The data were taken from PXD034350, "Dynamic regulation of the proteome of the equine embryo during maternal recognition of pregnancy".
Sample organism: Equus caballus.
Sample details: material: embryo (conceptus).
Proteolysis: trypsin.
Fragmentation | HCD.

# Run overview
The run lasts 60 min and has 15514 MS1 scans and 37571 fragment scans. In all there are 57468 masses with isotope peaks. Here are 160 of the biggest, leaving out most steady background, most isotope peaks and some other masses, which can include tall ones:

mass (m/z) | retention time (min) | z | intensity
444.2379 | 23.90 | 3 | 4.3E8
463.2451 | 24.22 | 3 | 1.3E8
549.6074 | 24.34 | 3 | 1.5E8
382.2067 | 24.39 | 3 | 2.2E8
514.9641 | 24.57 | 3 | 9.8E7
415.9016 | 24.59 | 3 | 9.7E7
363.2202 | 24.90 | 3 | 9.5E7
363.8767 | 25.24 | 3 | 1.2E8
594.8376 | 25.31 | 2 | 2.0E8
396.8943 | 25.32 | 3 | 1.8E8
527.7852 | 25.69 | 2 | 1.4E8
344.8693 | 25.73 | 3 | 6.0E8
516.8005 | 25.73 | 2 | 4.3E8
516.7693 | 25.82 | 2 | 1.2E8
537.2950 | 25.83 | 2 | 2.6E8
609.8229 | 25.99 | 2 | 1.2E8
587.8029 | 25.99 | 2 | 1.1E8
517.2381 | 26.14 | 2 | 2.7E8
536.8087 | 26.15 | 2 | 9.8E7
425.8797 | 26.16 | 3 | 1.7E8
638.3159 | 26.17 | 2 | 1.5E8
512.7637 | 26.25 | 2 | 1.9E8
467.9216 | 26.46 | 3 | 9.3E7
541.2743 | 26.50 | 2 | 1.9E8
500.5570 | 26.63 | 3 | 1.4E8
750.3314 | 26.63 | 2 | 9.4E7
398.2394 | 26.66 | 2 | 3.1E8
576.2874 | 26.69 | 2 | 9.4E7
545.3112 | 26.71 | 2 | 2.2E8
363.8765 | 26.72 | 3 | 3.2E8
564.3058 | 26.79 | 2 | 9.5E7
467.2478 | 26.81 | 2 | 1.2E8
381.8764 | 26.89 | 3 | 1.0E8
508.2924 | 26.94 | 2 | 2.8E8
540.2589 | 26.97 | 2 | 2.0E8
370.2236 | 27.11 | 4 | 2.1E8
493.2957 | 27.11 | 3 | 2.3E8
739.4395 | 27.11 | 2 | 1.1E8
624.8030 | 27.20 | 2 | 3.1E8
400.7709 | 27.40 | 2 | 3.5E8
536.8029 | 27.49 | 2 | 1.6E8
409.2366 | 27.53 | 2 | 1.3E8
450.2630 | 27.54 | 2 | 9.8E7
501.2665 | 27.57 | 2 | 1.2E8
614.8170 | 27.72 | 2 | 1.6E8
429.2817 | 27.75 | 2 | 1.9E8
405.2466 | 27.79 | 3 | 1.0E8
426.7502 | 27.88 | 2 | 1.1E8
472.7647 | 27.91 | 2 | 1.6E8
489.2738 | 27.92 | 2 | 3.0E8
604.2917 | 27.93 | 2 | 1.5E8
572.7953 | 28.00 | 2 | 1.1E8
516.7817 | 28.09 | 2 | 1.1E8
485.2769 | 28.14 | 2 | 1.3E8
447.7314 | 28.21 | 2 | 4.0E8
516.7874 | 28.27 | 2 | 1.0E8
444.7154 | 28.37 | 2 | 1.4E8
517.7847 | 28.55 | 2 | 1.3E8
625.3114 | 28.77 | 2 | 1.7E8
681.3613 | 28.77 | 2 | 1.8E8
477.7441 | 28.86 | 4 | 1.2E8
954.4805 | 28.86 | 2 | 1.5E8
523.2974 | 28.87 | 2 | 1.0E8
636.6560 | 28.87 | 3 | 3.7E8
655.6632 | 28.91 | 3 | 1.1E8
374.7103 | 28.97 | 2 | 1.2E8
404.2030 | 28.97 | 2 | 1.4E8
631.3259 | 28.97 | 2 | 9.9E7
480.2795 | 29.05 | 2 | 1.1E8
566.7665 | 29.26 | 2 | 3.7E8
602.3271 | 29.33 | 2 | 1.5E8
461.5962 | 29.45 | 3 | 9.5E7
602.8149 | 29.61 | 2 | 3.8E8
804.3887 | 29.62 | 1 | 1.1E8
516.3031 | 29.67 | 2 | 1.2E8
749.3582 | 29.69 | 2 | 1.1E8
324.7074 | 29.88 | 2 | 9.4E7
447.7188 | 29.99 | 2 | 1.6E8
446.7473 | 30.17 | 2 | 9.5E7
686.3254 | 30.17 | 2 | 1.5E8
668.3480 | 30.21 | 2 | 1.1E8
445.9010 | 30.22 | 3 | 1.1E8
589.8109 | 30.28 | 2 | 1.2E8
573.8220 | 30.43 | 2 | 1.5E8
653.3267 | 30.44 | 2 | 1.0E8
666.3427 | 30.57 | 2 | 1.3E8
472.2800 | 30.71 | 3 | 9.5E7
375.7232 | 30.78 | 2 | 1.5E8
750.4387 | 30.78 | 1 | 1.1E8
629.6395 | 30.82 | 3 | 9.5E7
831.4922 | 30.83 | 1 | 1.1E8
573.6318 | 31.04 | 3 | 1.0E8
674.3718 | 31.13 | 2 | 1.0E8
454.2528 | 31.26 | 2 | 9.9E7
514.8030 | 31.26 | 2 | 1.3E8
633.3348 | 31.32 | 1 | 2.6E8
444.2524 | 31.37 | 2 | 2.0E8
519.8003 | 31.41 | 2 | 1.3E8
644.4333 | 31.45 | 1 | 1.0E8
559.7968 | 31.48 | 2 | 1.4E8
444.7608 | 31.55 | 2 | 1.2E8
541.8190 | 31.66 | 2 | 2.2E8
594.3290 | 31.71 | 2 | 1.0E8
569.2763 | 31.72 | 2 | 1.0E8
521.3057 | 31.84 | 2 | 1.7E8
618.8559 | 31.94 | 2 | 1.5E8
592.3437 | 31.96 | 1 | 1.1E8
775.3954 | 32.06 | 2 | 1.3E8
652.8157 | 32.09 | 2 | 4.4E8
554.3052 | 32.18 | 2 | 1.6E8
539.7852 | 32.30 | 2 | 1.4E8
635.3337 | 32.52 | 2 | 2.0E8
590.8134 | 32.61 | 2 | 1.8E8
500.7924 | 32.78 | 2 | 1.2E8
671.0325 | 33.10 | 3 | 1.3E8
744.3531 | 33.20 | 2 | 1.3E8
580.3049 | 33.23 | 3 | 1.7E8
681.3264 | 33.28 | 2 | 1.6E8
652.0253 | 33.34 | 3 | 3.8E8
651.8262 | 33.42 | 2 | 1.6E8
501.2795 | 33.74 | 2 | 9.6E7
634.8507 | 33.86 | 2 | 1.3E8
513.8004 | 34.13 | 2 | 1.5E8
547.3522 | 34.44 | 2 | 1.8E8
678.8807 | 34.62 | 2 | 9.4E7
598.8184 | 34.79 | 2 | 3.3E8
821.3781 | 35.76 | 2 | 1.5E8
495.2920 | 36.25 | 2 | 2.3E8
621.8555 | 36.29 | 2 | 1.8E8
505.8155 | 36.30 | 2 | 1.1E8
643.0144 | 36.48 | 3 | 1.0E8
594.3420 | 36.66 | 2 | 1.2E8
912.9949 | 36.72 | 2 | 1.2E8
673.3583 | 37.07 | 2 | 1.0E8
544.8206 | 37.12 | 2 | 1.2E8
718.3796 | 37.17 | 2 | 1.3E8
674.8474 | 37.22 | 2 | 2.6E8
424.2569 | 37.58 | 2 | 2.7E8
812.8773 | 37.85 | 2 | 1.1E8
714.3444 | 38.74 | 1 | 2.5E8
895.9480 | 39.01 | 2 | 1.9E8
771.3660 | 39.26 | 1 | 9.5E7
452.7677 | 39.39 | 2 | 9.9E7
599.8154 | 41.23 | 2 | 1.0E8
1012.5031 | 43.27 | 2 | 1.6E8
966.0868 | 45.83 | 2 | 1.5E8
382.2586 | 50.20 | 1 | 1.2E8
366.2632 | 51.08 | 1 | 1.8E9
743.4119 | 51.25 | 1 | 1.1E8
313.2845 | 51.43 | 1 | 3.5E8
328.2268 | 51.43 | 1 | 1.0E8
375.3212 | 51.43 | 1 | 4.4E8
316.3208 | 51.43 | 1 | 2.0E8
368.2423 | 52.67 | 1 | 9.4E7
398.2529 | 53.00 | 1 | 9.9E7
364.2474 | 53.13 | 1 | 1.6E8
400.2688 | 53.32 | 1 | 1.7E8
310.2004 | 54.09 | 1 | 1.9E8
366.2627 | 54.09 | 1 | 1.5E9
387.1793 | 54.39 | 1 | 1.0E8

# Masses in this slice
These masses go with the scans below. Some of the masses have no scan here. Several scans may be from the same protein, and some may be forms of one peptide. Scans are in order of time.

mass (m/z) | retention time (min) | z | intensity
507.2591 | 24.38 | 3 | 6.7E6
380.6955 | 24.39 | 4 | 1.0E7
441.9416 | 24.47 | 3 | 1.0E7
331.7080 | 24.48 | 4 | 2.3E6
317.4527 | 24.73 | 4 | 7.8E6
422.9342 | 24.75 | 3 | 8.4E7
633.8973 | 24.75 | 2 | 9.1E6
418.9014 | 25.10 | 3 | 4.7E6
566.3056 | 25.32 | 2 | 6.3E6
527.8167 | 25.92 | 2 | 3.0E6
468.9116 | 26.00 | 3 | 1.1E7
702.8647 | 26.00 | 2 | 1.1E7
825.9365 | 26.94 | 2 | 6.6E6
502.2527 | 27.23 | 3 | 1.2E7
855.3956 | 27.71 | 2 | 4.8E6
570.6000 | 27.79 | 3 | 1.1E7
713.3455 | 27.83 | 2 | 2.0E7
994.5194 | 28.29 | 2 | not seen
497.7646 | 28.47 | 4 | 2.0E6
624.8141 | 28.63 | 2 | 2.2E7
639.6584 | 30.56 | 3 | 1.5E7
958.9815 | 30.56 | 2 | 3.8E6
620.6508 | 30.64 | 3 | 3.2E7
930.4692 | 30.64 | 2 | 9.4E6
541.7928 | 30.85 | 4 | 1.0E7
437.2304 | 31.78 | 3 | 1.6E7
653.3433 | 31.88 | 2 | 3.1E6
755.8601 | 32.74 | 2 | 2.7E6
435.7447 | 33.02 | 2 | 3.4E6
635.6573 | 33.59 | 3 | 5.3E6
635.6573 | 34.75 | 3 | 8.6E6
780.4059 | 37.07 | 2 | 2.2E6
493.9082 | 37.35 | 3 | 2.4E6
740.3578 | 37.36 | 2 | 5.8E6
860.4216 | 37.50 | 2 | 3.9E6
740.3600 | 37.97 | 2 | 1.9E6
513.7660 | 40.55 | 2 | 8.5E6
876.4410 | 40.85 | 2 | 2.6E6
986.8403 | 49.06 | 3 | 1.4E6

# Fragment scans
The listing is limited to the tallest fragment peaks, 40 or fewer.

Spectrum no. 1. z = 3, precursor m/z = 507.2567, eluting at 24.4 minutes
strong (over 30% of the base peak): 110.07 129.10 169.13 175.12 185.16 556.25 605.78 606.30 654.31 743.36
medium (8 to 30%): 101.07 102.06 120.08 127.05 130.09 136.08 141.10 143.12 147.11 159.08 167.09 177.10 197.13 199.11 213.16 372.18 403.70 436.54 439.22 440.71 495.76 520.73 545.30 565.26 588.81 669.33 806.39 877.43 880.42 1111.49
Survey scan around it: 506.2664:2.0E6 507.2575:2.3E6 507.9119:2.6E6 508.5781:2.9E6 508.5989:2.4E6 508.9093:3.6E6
Identified fragments: 175.12 is y1 +R | 606.30 is y5 | 743.36 is y6 +H | 372.18 is y6++ | 880.42 is y7 +H | 440.71 is y7++ | 520.73 is y8++ +C(+57.02) | 1111.49 is y9 +A | 556.25 is y9++ | 605.78 is y10++ +V | 654.31 is y11++ +P | 436.54 is y11+++ | 213.16 is b2 +LV | 185.16 is a2 | 169.13 is internal-VP-CO | 197.13 is internal-VP | 565.26 is internal-PVAC(+57.02)H | 110.07 is immonium H
Top candidate: LVPVAC(+57.02)HHGC(+57.02)TLR, high

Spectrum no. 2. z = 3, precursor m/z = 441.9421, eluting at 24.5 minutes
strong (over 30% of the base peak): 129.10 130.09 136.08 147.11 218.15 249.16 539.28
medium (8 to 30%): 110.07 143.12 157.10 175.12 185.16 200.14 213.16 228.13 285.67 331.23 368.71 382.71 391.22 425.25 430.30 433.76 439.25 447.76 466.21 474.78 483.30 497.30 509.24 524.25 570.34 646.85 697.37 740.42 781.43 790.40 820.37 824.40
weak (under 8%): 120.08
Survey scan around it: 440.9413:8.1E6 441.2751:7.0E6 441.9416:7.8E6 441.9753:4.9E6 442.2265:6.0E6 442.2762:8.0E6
Identified fragments: 147.11 is y1 +K | 218.15 is y2 +A | 331.23 is y3 +I | 430.30 is y4 +V | 570.34 is b4 | 285.67 is b4++ | 781.43 is b6 +PN | 391.22 is b6++ | 447.76 is b7++ +I | 497.30 is b8++ +V | 129.10 is y1-H2O | 130.09 is y1-NH3 | 200.14 is y2-H2O | 382.71 is b6-NH3++ | 439.25 is b7-NH3++ | 143.12 is a1
Top candidate: (+57.02)-LRKDPNIVIAK, very low / LRKD(+57.02)PNIVIAK, very low / LRK(+57.02)DPNIVIAK, very low

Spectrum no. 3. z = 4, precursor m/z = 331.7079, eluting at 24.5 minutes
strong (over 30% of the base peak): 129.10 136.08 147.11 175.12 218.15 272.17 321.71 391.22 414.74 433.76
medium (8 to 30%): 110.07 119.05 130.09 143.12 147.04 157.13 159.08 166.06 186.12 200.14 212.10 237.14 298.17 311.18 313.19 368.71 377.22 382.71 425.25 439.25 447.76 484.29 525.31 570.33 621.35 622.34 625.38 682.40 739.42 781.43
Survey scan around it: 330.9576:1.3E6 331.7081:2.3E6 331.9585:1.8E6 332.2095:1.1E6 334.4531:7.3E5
Identified fragments: 147.11 is y1 +K | 218.15 is y2 +A | 570.33 is b4 | 781.43 is b6 +PN | 391.22 is b6++ | 447.76 is b7++ +I | 129.10 is y1-H2O | 130.09 is y1-NH3 | 200.14 is y2-H2O | 382.71 is b6-NH3++ | 439.25 is b7-NH3++ | 143.12 is a1
Top candidate: (+57.02)-LRKDPNIVIAK, low / LRKD(+57.02)PNIVIAK, very low / LRK(+57.02)DPNIVIAK, very low

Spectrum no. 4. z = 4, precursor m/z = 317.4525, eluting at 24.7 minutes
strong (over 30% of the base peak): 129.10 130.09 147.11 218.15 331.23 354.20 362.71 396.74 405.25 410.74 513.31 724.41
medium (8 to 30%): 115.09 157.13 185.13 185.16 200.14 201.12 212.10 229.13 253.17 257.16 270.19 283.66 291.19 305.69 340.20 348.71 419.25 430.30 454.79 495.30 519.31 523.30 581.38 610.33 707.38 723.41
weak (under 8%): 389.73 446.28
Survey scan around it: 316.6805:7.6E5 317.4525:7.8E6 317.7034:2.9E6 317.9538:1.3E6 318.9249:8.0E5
Identified fragments: 147.11 is y1 +K | 218.15 is y2 +A | 331.23 is y3 +I | 430.30 is y4 +V | 270.19 is b2 +LR | 513.31 is b4 +KD | 257.16 is b4++ | 305.69 is b5++ +P | 724.41 is b6 +N | 362.71 is b6++ | 419.25 is b7++ +I | 129.10 is y1-H2O | 130.09 is y1-NH3 | 200.14 is y2-H2O | 201.12 is y2-NH3 | 253.17 is b2-NH3 | 495.30 is b4-H2O | 707.38 is b6-NH3 | 354.20 is b6-NH3++ | 410.74 is b7-NH3++ | 157.13 is internal-IA-CO | 185.13 is internal-IA | 212.10 is internal-PN
Top candidate: LRKDPNIVIAK, high

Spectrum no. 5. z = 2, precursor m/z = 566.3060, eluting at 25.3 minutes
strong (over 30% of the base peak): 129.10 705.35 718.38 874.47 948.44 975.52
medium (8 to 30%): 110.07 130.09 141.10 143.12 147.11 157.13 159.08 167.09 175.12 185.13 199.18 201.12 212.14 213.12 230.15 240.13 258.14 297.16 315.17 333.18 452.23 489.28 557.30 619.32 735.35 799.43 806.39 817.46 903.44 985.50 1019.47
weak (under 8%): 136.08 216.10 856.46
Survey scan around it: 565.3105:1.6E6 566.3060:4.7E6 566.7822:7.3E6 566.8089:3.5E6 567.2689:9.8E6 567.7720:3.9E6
Identified fragments: 175.12 is y1 +R | 619.32 is y6 | 718.38 is y7 +V | 817.46 is y8 +V | 874.47 is y9 +G | 975.52 is y10 +T | 258.14 is b2 +(+57.02)-VT | 315.17 is b3 +G | 799.43 is b8 | 856.46 is y9-H2O | 240.13 is b2-H2O | 297.16 is b3-H2O | 129.10 is a1 | 230.15 is a2 | 557.30 is p-H2O++ | 159.08 is internal-TG | 201.12 is internal-VT | 216.10 is internal-GAS
Top candidate: (+57.02)-VTGVVTQGASR, medium

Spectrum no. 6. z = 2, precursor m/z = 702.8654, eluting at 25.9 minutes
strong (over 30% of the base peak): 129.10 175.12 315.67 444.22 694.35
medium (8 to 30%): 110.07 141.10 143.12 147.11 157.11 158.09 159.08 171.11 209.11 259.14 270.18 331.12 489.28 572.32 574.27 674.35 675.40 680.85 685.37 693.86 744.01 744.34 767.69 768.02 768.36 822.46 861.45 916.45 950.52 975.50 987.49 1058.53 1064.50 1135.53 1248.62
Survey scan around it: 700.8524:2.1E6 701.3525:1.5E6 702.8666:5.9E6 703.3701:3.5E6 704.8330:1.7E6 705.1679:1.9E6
Identified fragments: 175.12 is y1 +R | 489.28 is y5 | 1064.50 is y9 | 1135.53 is y10 +A | 1248.62 is y11 +L | 916.45 is b7 | 987.49 is b8 +A | 1058.53 is b9 +A | 157.11 is y1-H2O | 158.09 is y1-NH3 | 259.14 is y2-NH3 | 693.86 is p-H2O++ | 694.35 is p-NH3++
Top candidate: RLAPE(+57.02)YEAAATR, very low / RLAPEYE(+57.02)AAATR, very low

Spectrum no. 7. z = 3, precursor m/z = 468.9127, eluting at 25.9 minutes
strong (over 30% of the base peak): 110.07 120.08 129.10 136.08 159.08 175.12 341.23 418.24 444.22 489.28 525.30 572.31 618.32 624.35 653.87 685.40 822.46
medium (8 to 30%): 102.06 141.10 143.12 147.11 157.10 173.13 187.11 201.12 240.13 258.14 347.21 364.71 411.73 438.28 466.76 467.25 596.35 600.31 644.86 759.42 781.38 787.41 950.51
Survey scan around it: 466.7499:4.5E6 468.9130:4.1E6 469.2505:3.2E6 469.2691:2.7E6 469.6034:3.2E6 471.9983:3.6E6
Identified fragments: 175.12 is y1 +R | 347.21 is y3 +AT | 418.24 is y4 +A | 489.28 is y5 +A | 618.32 is y6 +E | 781.38 is y7 +Y | 341.23 is b3 +RLA | 438.28 is b4 +P | 624.35 is b5 +E(+57.02) | 787.41 is b6 +Y | 600.31 is y6-H2O | 596.35 is a5 | 759.42 is a6 | 102.06 is immonium E | 136.08 is immonium Y
Top candidate: RLAPE(+57.02)YEAAATR, fairly high

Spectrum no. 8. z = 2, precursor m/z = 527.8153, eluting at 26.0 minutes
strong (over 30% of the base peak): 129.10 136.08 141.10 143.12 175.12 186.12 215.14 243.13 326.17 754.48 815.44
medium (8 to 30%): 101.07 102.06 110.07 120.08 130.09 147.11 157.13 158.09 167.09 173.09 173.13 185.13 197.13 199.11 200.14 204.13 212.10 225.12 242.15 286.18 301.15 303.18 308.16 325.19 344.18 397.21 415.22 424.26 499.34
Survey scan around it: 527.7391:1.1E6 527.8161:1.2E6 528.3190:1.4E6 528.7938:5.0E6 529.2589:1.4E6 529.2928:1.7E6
Identified fragments: -
Top candidate: unidentified

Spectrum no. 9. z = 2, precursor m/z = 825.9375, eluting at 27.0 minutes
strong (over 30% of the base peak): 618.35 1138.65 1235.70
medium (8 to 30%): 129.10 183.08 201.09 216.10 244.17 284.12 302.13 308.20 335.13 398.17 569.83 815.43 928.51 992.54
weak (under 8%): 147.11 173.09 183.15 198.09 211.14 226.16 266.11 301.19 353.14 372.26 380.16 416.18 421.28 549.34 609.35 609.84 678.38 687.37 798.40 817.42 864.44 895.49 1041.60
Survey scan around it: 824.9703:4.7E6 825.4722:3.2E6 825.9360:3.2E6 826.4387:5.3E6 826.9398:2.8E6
Identified fragments: 147.11 is y1 +K | 244.17 is y2 +P | 372.26 is y3 +K | 687.37 is y5 +EE(+57.02) | 815.43 is y6 +Q | 928.51 is y7 +I | 1041.60 is y8 +I | 1138.65 is y9 +P | 569.83 is y9++ | 1235.70 is y10 +P | 618.35 is y10++ | 201.09 is b2 +EA | 302.13 is b3 +T | 416.18 is b4 +N | 129.10 is y1-H2O | 226.16 is y2-H2O | 798.40 is y6-NH3 | 609.35 is y10-H2O++ | 609.84 is y10-NH3++ | 183.08 is b2-H2O | 284.12 is b3-H2O | 398.17 is b4-H2O | 173.09 is a2 | 817.42 is p-NH3++ | 183.15 is internal-PI-CO | 198.09 is internal-TN-H2O | 211.14 is internal-PI | 216.10 is internal-TN | 308.20 is internal-PPI | 421.28 is internal-PPII | 549.34 is internal-PPIIQ | 678.38 is internal-PPIIQE
Top candidate: EATNPPIIQEE(+57.02)KPK, very low / EATNPPIIQE(+57.02)EKPK, very low

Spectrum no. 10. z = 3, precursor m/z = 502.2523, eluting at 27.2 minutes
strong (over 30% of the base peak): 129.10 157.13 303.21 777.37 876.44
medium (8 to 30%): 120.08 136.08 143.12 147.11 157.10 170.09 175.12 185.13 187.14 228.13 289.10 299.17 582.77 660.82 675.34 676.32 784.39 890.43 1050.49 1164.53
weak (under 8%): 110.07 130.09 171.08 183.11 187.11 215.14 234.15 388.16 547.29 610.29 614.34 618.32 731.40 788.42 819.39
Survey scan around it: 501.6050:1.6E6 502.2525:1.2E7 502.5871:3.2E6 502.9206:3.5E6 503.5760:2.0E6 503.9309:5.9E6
Identified fragments: -
Top candidate: unassigned

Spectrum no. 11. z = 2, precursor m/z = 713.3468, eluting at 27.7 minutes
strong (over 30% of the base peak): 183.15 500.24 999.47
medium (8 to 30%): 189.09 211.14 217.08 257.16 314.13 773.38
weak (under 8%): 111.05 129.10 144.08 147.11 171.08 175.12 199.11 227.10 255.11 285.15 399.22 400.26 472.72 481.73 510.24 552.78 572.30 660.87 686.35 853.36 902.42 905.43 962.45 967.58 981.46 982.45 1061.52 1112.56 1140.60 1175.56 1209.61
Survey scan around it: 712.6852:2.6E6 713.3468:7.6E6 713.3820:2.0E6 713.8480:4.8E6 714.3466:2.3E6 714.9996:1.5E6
Identified fragments: 147.11 is y1 +K | 400.26 is y4 +GPV | 572.30 is y5 +D(+57.02) | 686.35 is y6 +N | 773.38 is y7 +S | 902.42 is y8 +E | 999.47 is y9 +P | 500.24 is y9++ | 1112.56 is y10 +I | 1209.61 is y11 +P | 217.08 is b2 +SE | 314.13 is b3 +P | 129.10 is y1-H2O | 981.46 is y9-H2O | 982.45 is y9-NH3 | 189.09 is a2 | 183.15 is internal-PI-CO | 199.11 is internal-EP-CO | 211.14 is internal-PI | 227.10 is internal-EP
Top candidate: SEPIPESND(+57.02)GPVK, medium

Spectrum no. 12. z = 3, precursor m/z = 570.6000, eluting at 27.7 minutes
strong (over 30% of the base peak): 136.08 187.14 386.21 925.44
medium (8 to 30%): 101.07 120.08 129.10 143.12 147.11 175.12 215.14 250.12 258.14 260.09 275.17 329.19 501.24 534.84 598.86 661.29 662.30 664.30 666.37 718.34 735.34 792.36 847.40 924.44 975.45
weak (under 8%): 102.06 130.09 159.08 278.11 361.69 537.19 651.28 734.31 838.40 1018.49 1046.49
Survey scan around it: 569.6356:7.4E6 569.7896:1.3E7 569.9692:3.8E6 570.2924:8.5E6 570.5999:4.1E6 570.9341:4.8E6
Identified fragments: 175.12 is y1 +R | 329.19 is y3 +GP | 501.24 is y4 +D(+57.02) | 664.30 is y5 +Y | 735.34 is y6 +A | 792.36 is y7 +G | 847.40 is b7 | 975.45 is b9 +AG | 1046.49 is b10 +A | 1018.49 is a10 | 102.06 is immonium E | 120.08 is immonium F | 136.08 is immonium Y
Top candidate: IFRDGEEAGAYD(+57.02)GPR, low

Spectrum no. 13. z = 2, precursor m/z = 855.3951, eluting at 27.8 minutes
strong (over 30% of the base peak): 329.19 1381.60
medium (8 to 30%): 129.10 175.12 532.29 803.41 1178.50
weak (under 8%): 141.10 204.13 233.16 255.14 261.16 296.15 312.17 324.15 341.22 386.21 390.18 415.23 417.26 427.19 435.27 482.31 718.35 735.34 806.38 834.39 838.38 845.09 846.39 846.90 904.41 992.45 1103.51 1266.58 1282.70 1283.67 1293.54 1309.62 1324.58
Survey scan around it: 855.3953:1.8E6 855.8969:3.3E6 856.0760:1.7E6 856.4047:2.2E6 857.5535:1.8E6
Identified fragments: 175.12 is y1 +R | 329.19 is y3 +GP | 735.34 is y7 | 806.38 is y8 +A | 992.45 is y9 +E(+57.02) | 1178.50 is y11 +GE | 1293.54 is y12 +D | 261.16 is b2 +IF | 417.26 is b3 +R | 532.29 is b4 +D | 718.35 is b6 +GE | 904.41 is b7 +E(+57.02) | 1103.51 is b10 +AGA | 1266.58 is b11 +Y | 1381.60 is b12 +D | 255.14 is y2-NH3 | 312.17 is y3-NH3 | 427.19 is y4-NH3 | 233.16 is a2 | 846.39 is p-H2O++
Top candidate: IFRDGEE(+57.02)AGAYDGPR, medium

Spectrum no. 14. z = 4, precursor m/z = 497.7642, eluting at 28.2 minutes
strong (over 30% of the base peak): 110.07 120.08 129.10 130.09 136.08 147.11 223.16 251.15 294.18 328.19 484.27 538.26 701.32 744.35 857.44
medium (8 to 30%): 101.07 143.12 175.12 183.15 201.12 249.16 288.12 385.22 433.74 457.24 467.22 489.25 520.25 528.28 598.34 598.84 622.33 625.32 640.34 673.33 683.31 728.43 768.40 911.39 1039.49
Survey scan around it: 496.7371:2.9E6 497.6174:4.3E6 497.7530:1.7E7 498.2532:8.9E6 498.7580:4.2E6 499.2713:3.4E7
Identified fragments: 147.11 is y1 +K | 911.39 is y7 | 1039.49 is y8 +K | 520.25 is y8++ | 625.32 is y10++ +PL | 328.19 is b3 +KQA | 385.22 is b4 +G | 640.34 is b7 +PAS | 129.10 is y1-H2O | 130.09 is y1-NH3 | 857.44 is y16-H2O++ | 120.08 is b2-H2O++ | 622.33 is b7-H2O | 101.07 is immonium Q
Top candidate: KQAGPASVPLKTEEEFEK, fairly high

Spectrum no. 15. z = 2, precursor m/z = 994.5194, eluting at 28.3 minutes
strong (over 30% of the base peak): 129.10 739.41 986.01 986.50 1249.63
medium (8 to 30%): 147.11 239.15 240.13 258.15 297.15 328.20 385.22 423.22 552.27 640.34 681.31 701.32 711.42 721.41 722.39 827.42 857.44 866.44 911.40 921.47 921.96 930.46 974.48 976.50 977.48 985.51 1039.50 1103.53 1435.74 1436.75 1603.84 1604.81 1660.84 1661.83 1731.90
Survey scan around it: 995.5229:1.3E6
The same neutral mass as scan 14, in a different charge state and at about the same time. Recurring here: scan 14's b3, b4, b7, y1, y7 and y8.
Identified fragments: 147.11 is y1 +K | 423.22 is y3 +FE | 552.27 is y4 +E | 681.31 is y5 +E | 911.40 is y7 +TE | 1039.50 is y8 +K | 1249.63 is y10 +PL | 1435.74 is y12 +SV | 1660.84 is y15 +GPA | 866.44 is y16++ +A | 930.46 is y17++ +Q | 328.20 is b3 +KQA | 385.22 is b4 +G | 640.34 is b7 +PAS | 739.41 is b8 +V | 921.47 is b17++ | 129.10 is y1-H2O | 258.15 is y2-H2O | 857.44 is y16-H2O++ | 921.96 is y17-NH3++ | 239.15 is b2-H2O | 240.13 is b2-NH3 | 722.39 is b8-NH3 | 711.42 is a8 | 985.51 is p-H2O++ | 986.01 is p-NH3++ | 297.15 is internal-AGPA | 1436.75 is y12 isotope | 1661.83 is y15 isotope
Top candidate: KQAGPASVPLKTEEEFEK, high

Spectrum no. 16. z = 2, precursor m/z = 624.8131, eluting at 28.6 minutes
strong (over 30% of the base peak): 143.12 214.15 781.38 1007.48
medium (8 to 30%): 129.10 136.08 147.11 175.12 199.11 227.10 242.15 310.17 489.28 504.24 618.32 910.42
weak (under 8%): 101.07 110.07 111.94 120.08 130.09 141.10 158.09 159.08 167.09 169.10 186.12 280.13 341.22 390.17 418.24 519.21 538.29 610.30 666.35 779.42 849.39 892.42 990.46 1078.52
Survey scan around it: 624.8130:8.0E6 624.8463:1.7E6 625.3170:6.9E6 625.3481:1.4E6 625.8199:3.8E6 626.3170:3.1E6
Compared with scan 7, the neutral mass is about 156.10 Da lighter. Shared peaks include scan 7's y1, y4, y5, y6 and y7.
Identified fragments: 175.12 is y1 +R | 418.24 is y4 +AAT | 489.28 is y5 +A | 618.32 is y6 +E | 781.38 is y7 +Y | 910.42 is y8 +E | 1007.48 is y9 +P | 504.24 is y9++ | 1078.52 is y10 +A | 242.15 is b2 +(+57.02)-LA | 158.09 is y1-NH3 | 892.42 is y8-H2O | 143.12 is a1 | 214.15 is a2 | 141.10 is internal-AP-CO | 169.10 is internal-AP | 199.11 is internal-PE-CO | 227.10 is internal-PE | 390.17 is internal-PEY | 519.21 is internal-PEYE | 136.08 is immonium Y
Top candidate: (+57.02)-LAPEYEAAATR, fairly high

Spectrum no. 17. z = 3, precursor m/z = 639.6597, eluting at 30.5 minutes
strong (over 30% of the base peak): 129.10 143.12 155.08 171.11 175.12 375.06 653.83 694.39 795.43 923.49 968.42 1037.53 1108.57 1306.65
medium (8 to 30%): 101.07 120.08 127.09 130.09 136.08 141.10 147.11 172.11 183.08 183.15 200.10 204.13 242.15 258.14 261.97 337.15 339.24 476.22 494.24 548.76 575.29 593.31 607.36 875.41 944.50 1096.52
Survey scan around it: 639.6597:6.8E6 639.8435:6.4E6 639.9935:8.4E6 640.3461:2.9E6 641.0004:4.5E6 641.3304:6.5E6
Identified fragments: 147.11 is y1 +K | 968.42 is y7 | 1096.52 is y8 +K | 548.76 is y8++ | 1306.65 is y10 +PL | 653.83 is y10++ | 200.10 is b2 +QA | 129.10 is y1-H2O | 130.09 is y1-NH3 | 258.14 is y2-H2O | 183.08 is b2-NH3 | 337.15 is b4-NH3 | 494.24 is b6-H2O | 593.31 is b7-H2O | 101.07 is a1 | 172.11 is a2 | 339.24 is internal-PLK | 120.08 is immonium F
Top candidate: QAGPASVPLKTE(+57.02)EEFEK, very low / QAGPASVPLKTEEE(+57.02)FEK, very low / QAGPASVPLKTEE(+57.02)EFEK, very low

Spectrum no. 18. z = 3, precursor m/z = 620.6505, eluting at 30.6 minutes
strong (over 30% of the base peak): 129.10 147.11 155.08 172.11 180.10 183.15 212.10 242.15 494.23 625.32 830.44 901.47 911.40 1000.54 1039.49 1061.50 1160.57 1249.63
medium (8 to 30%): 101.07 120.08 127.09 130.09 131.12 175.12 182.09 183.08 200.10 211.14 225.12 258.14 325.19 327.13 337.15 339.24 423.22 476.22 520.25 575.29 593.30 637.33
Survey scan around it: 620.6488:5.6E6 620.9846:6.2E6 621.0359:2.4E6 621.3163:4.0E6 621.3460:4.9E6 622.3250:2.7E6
Relative to scan 15, the neutral mass is about 128.09 Da lighter. The peaks in common include that scan's y1, y3, y7, y8 and y10. Moved by the same mass: scan 15's b3 to 200.10 (b2 here).
Identified fragments: 147.11 is y1 +K | 423.22 is y3 +FE | 911.40 is y7 | 1039.49 is y8 +K | 520.25 is y8++ | 1249.63 is y10 +PL | 625.32 is y10++ | 200.10 is b2 +QA | 129.10 is y1-H2O | 130.09 is y1-NH3 | 258.14 is y2-H2O | 182.09 is b2-H2O | 183.08 is b2-NH3 | 337.15 is b4-NH3 | 494.23 is b6-H2O | 593.30 is b7-H2O | 101.07 is a1 | 172.11 is a2 | 339.24 is internal-PLK | 120.08 is immonium F
Top candidate: QAGPASVPLKTEEEFEK, fairly high

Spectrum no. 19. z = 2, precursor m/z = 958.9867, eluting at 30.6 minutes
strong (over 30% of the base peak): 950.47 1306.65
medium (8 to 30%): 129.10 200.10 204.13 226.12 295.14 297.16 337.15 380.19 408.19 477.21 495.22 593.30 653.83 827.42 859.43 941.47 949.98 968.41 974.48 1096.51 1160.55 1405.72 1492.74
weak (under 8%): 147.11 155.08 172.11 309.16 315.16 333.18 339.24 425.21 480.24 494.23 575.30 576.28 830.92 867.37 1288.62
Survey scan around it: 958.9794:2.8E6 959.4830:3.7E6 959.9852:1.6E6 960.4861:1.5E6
Compared with scan 18, the neutral mass is about 57.03 Da heavier. The peaks in common include scan 18's b2 and y1. Moved by the same mass, divided by the ion's charge: that scan's y3 to 480.24, y7 to 968.41, y8 to 1096.51, y10 to 1306.65, y10++ to 653.83.
Identified fragments: 147.11 is y1 +K | 333.18 is y2 +E(+57.02) | 480.24 is y3 +F | 867.37 is y6 +EEE | 968.41 is y7 +T | 1096.51 is y8 +K | 1306.65 is y10 +PL | 653.83 is y10++ | 1405.72 is y11 +V | 1492.74 is y12 +S | 830.92 is y14++ +PA | 859.43 is y15++ +G | 200.10 is b2 +QA | 425.21 is b5 +GPA | 129.10 is y1-H2O | 315.16 is y2-H2O | 1288.62 is y10-H2O | 337.15 is b4-NH3 | 408.19 is b5-NH3 | 494.23 is b6-H2O | 495.22 is b6-NH3 | 593.30 is b7-H2O | 172.11 is a2 | 949.98 is p-H2O++ | 950.47 is p-NH3++ | 155.08 is internal-GP | 226.12 is internal-AGP | 297.16 is internal-AGPA | 339.24 is internal-PLK
Top candidate: QAGPASVPLKTEEEFE(+57.02)K, medium

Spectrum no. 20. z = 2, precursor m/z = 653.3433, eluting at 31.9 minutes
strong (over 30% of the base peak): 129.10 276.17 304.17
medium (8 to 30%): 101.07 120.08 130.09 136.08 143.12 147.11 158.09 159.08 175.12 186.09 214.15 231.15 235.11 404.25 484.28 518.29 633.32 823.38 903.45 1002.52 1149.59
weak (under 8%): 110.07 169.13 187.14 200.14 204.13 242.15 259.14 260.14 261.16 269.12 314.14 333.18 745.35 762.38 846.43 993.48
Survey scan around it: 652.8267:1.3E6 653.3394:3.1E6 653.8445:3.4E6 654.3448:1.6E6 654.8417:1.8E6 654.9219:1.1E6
Identified fragments: 147.11 is y1 +K | 404.25 is y4 +SGL | 518.29 is y5 +N | 633.32 is y6 +D | 846.43 is y8 +NV | 903.45 is y9 +G | 1002.52 is y10 +V | 1149.59 is y11 +F | 304.17 is b2 +(+57.02)-VF | 130.09 is y1-NH3 | 129.10 is a1 | 276.17 is a2 | 120.08 is immonium F
Top candidate: (+57.02)-VFVGNVDNSGLK, fairly high

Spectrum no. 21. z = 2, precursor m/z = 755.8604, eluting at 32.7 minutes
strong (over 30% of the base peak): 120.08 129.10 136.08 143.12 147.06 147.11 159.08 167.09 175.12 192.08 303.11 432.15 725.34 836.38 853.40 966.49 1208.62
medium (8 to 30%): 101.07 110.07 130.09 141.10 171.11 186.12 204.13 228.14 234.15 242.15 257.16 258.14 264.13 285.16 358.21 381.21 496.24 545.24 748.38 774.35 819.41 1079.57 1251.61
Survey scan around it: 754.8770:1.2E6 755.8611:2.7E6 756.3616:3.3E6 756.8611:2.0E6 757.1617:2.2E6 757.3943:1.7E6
Identified fragments: 147.11 is y1 +K | 234.15 is y2 +S | 381.21 is y3 +F | 496.24 is y4 +D | 725.34 is y6 +TQ | 853.40 is y7 +Q | 966.49 is y8 +L | 1079.57 is y9 +L | 1208.62 is y10 +E | 303.11 is b2 +(+43.01)-MQ | 432.15 is b3 +E | 545.24 is b4 +L | 129.10 is y1-H2O | 130.09 is y1-NH3 | 836.38 is y7-NH3 | 147.06 is a1 | 242.15 is internal-LQ | 101.07 is immonium Q | 120.08 is immonium F
Top candidate: (+43.01)-MQELLQTQDFSK, fairly high

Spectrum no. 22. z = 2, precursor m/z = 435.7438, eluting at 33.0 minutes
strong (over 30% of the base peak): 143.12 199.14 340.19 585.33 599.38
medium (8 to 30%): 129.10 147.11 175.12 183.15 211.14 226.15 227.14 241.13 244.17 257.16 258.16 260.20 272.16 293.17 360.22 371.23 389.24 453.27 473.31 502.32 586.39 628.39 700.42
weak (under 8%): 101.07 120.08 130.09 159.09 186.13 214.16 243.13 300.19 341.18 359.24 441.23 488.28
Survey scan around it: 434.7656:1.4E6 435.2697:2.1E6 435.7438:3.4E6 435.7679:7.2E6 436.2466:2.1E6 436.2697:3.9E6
Identified fragments: 175.12 is y1 +R | 359.24 is y3 +LA | 488.28 is y4 +E | 585.33 is y5 +P | 293.17 is y5++ | 258.16 is a2 | 159.09 is immonium W
Top candidate: WVPELAR, medium

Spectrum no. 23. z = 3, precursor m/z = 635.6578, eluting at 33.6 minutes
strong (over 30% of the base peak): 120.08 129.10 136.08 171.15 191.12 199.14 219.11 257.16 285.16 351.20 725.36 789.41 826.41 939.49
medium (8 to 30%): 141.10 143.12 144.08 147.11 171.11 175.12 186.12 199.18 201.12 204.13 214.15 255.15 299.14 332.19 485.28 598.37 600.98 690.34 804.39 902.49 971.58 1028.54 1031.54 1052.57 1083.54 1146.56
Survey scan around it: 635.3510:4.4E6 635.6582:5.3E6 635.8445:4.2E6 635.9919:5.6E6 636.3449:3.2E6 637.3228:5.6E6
Identified fragments: 147.11 is y1 +K | 690.34 is y5 | 789.41 is y6 +V | 902.49 is y7 +I | 1031.54 is y8 +E | 1146.56 is y9 +D | 804.39 is y13++ | 199.14 is b2 +VV | 129.10 is y1-H2O | 171.15 is a2 | 120.08 is immonium F
Top candidate: VVVAENFDEIVND(+57.02)EKK, very low / VVVAENFDEIVNDE(+57.02)KK, very low / VVVAENFDEIVNDEK(+57.02)K, very low

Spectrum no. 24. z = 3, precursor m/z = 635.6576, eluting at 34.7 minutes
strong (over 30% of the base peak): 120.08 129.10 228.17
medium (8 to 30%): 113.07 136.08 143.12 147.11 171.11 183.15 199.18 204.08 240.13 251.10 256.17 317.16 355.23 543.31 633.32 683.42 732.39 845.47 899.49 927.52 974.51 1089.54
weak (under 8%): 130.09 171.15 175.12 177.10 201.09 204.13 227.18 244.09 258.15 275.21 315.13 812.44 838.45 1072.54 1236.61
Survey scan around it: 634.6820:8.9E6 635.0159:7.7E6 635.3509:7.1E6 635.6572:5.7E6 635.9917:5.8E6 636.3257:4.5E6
Identified fragments: 147.11 is y1 +K | 275.21 is y2 +K | 633.32 is y5 +NDE | 317.16 is y5++ | 732.39 is y6 +V | 845.47 is y7 +I | 974.51 is y8 +E | 1089.54 is y9 +D | 1236.61 is y10 +F | 256.17 is b2 +(+57.02)-VV | 355.23 is b3 +V | 130.09 is y1-NH3 | 129.10 is a1 | 228.17 is a2 | 143.12 is internal-VA-CO | 171.11 is internal-VA | 201.09 is internal-AE | 240.13 is internal-EK-H2O | 244.09 is internal-EN | 258.15 is internal-EK | 315.13 is internal-AEN | 120.08 is immonium F
Top candidate: (+57.02)-VVVAENFDEIVNDEKK, medium

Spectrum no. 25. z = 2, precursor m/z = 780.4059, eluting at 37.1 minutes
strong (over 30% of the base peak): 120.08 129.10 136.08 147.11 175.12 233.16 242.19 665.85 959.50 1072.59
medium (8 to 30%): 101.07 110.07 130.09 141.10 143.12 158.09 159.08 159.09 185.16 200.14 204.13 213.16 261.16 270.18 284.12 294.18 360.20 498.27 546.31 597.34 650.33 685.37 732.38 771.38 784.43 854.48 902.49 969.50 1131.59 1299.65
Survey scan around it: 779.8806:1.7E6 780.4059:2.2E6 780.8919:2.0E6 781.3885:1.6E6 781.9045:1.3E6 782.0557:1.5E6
Identified fragments: 147.11 is y1 +K | 294.18 is y2 +F | 498.27 is y4 +GF | 597.34 is y5 +V | 854.48 is y8 +ASV | 969.50 is y9 +D | 1299.65 is y12 +SDK | 650.33 is y12++ | 261.16 is b2 +FI | 129.10 is y1-H2O | 130.09 is y1-NH3 | 233.16 is a2 | 120.08 is immonium F
Top candidate: FISDKDASVVGFFK, high

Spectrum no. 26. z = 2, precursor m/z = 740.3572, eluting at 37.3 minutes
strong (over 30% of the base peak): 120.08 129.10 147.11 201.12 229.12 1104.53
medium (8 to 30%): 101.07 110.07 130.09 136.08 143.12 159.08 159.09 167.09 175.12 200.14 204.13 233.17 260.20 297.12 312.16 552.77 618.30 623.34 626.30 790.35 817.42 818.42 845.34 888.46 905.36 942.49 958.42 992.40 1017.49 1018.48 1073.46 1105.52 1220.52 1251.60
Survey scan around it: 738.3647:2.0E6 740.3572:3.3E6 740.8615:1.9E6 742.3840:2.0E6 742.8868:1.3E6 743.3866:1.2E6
Identified fragments: 147.11 is y1 +K | 260.20 is y2 +L | 623.34 is y5 +SEF | 817.42 is y6 +H(+57.02) | 888.46 is y7 +A | 1104.53 is y9 +SE | 552.77 is y9++ | 1251.60 is y10 +F | 626.30 is y10++ | 229.12 is b2 +DL | 1073.46 is b9 | 1220.52 is b10 +F | 129.10 is y1-H2O | 130.09 is y1-NH3 | 201.12 is a2 | 110.07 is immonium H | 120.08 is immonium F
Top candidate: DLFSEAH(+57.02)SEFLK, fairly high

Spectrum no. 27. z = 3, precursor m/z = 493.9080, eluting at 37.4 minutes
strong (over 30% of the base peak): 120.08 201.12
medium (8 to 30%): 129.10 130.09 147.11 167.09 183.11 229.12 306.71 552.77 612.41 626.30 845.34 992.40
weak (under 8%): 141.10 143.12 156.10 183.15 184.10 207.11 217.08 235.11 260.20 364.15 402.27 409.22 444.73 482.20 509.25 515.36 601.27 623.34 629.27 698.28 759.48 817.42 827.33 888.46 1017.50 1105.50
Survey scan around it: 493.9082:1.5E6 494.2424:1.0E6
The same neutral mass as scan 26, at another charge and at about the same time. The peaks in common include scan 26's b2, y1, y2, y5, y6, y7, y9++ and y10++.
Identified fragments: 147.11 is y1 +K | 260.20 is y2 +L | 623.34 is y5 +SEF | 817.42 is y6 +H(+57.02) | 888.46 is y7 +A | 444.73 is y7++ | 1017.50 is y8 +E | 509.25 is y8++ | 552.77 is y9++ +S | 626.30 is y10++ +F | 229.12 is b2 +DL | 129.10 is y1-H2O | 130.09 is y1-NH3 | 201.12 is a2 | 207.11 is internal-FS-CO | 235.11 is internal-FS | 364.15 is internal-FSE | 482.20 is internal-SEAH(+57.02) | 120.08 is immonium F
Top candidate: DLFSEAH(+57.02)SEFLK, fairly high

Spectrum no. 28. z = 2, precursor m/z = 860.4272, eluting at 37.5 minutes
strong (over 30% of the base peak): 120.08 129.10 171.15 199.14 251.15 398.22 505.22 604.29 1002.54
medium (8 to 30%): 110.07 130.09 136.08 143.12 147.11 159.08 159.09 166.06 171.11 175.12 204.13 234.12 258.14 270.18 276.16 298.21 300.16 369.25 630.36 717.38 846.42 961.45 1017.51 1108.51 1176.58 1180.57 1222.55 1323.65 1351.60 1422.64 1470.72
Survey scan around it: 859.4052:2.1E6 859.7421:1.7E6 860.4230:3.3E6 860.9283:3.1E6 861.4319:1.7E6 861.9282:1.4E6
Identified fragments: 147.11 is y1 +K | 276.16 is y2 +E | 505.22 is y4 +ND | 604.29 is y5 +V | 717.38 is y6 +I | 846.42 is y7 +E | 961.45 is y8 +D | 1108.51 is y9 +F | 1222.55 is y10 +N | 1351.60 is y11 +E | 1422.64 is y12 +A | 199.14 is b2 +VV | 298.21 is b3 +V | 369.25 is b4 +A | 129.10 is y1-H2O | 130.09 is y1-NH3 | 258.14 is y2-H2O | 171.15 is a2 | 143.12 is internal-VA-CO | 171.11 is internal-VA | 270.18 is internal-VVA | 300.16 is internal-VAE | 120.08 is immonium F
Top candidate: VVVAENFDEIVNDEK, high

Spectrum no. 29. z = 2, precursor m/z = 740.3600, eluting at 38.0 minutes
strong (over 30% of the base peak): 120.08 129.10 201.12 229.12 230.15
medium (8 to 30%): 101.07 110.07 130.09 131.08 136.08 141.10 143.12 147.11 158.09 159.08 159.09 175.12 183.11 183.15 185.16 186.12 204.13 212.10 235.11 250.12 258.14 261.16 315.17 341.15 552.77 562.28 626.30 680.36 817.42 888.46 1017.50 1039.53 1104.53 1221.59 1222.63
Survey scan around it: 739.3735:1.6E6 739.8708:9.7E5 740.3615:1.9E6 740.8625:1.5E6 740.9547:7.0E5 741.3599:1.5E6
The same neutral mass as scan 27, at another charge. A modification may sit on another residue here, which would move the fragments between the two sites. The peaks in common include scan 27's b2, y1, y6, y7, y8, y9++ and y10++.
Identified fragments: 147.11 is y1 +K | 680.36 is y5 | 817.42 is y6 +H | 888.46 is y7 +A | 1017.50 is y8 +E | 1104.53 is y9 +S | 552.77 is y9++ | 626.30 is y10++ +F | 229.12 is b2 +DL | 129.10 is y1-H2O | 130.09 is y1-NH3 | 201.12 is a2 | 235.11 is internal-FS | 261.16 is internal-LF | 110.07 is immonium H | 120.08 is immonium F
Top candidate: DLFSEAHSE(+57.02)FLK, medium

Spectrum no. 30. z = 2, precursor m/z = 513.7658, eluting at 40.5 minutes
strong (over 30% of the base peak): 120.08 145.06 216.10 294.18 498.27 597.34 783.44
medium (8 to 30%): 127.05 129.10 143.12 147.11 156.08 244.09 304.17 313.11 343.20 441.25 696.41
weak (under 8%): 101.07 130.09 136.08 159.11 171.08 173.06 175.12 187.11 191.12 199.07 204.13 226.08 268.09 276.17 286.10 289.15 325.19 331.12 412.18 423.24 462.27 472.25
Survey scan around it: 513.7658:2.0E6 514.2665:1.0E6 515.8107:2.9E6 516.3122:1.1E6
Against scan 25, the neutral mass is about 533.28 Da lighter. The peaks in common include that scan's y1, y2, y4 and y5.
Identified fragments: 147.11 is y1 +K | 294.18 is y2 +F | 441.25 is y3 +F | 498.27 is y4 +G | 597.34 is y5 +V | 696.41 is y6 +V | 783.44 is y7 +S | 173.06 is b1 +(+57.02)-D | 244.09 is b2 +A | 331.12 is b3 +S | 129.10 is y1-H2O | 130.09 is y1-NH3 | 276.17 is y2-H2O | 423.24 is y3-H2O | 226.08 is b2-H2O | 313.11 is b3-H2O | 412.18 is b4-H2O | 145.06 is a1 | 216.10 is a2 | 159.11 is internal-SV-CO | 187.11 is internal-SV | 304.17 is internal-VGF | 343.20 is internal-SVVG | 120.08 is immonium F
Top candidate: (+57.02)-DASVVGFFK, medium / D(+57.02)ASVVGFFK, very low

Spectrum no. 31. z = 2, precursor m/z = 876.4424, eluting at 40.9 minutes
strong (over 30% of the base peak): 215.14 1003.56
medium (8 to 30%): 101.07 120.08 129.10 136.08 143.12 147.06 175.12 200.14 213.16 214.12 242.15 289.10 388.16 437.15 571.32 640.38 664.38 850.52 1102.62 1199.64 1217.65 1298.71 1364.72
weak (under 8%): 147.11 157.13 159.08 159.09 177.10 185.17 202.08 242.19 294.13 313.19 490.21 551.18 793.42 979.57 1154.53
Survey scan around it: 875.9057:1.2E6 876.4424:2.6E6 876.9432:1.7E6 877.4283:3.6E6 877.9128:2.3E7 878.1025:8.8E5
Identified fragments: 175.12 is y1 +R | 664.38 is y5 | 793.42 is y6 +E | 1003.56 is y8 +PL | 1102.62 is y9 +V | 1217.65 is y10 +D | 1364.72 is y11 +F | 388.16 is b3 +(+43.01)-VNM | 1199.64 is y10-H2O | 101.07 is immonium Q | 120.08 is immonium F | 136.08 is immonium Y
Top candidate: (+43.01)-VNMFDVPLEVQYVR, low

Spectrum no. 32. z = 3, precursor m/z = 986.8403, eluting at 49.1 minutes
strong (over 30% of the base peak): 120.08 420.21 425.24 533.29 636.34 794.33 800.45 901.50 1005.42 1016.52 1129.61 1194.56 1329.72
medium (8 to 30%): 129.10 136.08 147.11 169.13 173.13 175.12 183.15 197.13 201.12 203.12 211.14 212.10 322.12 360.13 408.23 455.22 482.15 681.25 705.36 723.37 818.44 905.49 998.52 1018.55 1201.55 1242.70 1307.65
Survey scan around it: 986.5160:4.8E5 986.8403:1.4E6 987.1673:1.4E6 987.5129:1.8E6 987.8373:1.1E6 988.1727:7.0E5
Identified fragments: 147.11 is y1 +K | 420.21 is y4 +SGE | 533.29 is y5 +L | 800.45 is y8 +PGI | 901.50 is y9 +T | 1016.52 is y10 +D | 1129.61 is y11 +I | 1242.70 is y12 +I | 1329.72 is y13 +S | 322.12 is b2 +(+43.01)-FM | 482.15 is b3 +C(+57.02) | 681.25 is b5 +AQ | 794.33 is b6 +L | 1005.42 is b8 +PN | 1201.55 is b10 +PV | 129.10 is y1-H2O | 998.52 is y10-H2O | 169.13 is internal-PV-CO | 173.13 is internal-SI-CO | 183.15 is internal-LP-CO | 197.13 is internal-PV | 201.12 is internal-SI | 211.14 is internal-LP | 212.10 is internal-PN | 360.13 is internal-C(+57.02)AQ | 408.23 is internal-PNPV | 425.24 is internal-PVLD | 636.34 is internal-PNPVLD | 120.08 is immonium F
Top candidate: (+43.01)-FMC(+57.02)AQLPNPVLDSISIIDTPGILSGEK, medium

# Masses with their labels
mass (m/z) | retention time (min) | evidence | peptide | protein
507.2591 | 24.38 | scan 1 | LVPVAC(+57.02)HHGC(+57.02)TLR | MFGE8
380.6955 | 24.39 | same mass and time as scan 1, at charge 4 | LVPVAC(+57.02)HHGC(+57.02)TLR | MFGE8
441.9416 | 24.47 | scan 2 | (+57.02)-LRKDPNIVIAK (only a guess) | PDIA3, if the peptide is right
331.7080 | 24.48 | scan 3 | (+57.02)-LRKDPNIVIAK (uncertain) | PDIA3, if the peptide is right
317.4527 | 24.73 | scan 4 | LRKDPNIVIAK | PDIA3
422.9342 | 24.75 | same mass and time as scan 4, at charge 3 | LRKDPNIVIAK | PDIA3
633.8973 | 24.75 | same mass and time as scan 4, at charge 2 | LRKDPNIVIAK | PDIA3
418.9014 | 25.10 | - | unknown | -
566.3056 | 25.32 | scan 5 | (+57.02)-VTGVVTQGASR (uncertain) | MFGE8, if the peptide is right
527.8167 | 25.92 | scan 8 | unknown | -
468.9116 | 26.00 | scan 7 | RLAPE(+57.02)YEAAATR | PDIA3
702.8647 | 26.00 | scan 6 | RLAPE(+57.02)YEAAATR (only a guess) | PDIA3, if the peptide is right
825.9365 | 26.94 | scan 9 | EATNPPIIQEE(+57.02)KPK (only a guess) | PDIA3, if the peptide is right
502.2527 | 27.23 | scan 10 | unknown | -
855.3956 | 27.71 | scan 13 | IFRDGEE(+57.02)AGAYDGPR (uncertain) | PDIA3, if the peptide is right
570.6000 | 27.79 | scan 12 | IFRDGEEAGAYD(+57.02)GPR (uncertain) | PDIA3, if the peptide is right
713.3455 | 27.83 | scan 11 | SEPIPESND(+57.02)GPVK (uncertain) | PDIA3, if the peptide is right
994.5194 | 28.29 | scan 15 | KQAGPASVPLKTEEEFEK | PDIA3
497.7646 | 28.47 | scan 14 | KQAGPASVPLKTEEEFEK | PDIA3
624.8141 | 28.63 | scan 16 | (+57.02)-LAPEYEAAATR | PDIA3
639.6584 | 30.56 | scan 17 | QAGPASVPLKTE(+57.02)EEFEK (only a guess) | PDIA3, if the peptide is right
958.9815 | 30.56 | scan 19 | QAGPASVPLKTEEEFE(+57.02)K (uncertain) | PDIA3, if the peptide is right
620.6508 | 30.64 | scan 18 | QAGPASVPLKTEEEFEK | PDIA3
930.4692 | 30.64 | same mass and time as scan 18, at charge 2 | QAGPASVPLKTEEEFEK | PDIA3
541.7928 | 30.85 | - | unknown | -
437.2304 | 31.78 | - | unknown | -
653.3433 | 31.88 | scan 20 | (+57.02)-VFVGNVDNSGLK | MFGE8
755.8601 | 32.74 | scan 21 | (+43.01)-MQELLQTQDFSK | EHD1
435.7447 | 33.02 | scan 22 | WVPELAR (uncertain) | MFGE8, if the peptide is right
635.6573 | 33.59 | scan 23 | VVVAENFDEIVND(+57.02)EKK (only a guess) | PDIA3, if the peptide is right
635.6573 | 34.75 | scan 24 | (+57.02)-VVVAENFDEIVNDEKK (uncertain) | PDIA3, if the peptide is right
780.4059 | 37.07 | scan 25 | FISDKDASVVGFFK | PDIA3
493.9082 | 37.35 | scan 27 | DLFSEAH(+57.02)SEFLK | PDIA3
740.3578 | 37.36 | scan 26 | DLFSEAH(+57.02)SEFLK | PDIA3
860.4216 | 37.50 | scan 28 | VVVAENFDEIVNDEK | PDIA3
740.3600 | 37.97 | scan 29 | DLFSEAHSE(+57.02)FLK (uncertain) | PDIA3, if the peptide is right
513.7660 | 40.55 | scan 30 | (+57.02)-DASVVGFFK (site uncertain) | PDIA3
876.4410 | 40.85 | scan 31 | (+43.01)-VNMFDVPLEVQYVR (uncertain) | MFGE8, if the peptide is right
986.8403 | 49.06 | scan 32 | (+43.01)-FMC(+57.02)AQLPNPVLDSISIIDTPGILSGEK (uncertain) | EHD1, if the peptide is right

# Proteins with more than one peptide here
- Scans 1 and 20: 2 peptides of Milk fat globule EGF and factor V/VIII domain containing (MFGE8, F7B0S3). These scans cover residues 296-307 and 322-334 of its 503 residues. Scans 5, 22 and 31 may belong here too.
- Scans 4, 7, 14, 15, 16, 18, 25, 26, 27, 28 and 30: 9 peptides of Protein disulfide-isomerase (PDIA3, A0A9L0SBW6). These scans cover residues 62-73, 130-173, 387-401 and 430-440 of its 512 residues. Scans 2, 3, 6, 9, 11, 12, 13, 17, 19, 23, 24 and 29 may belong here too.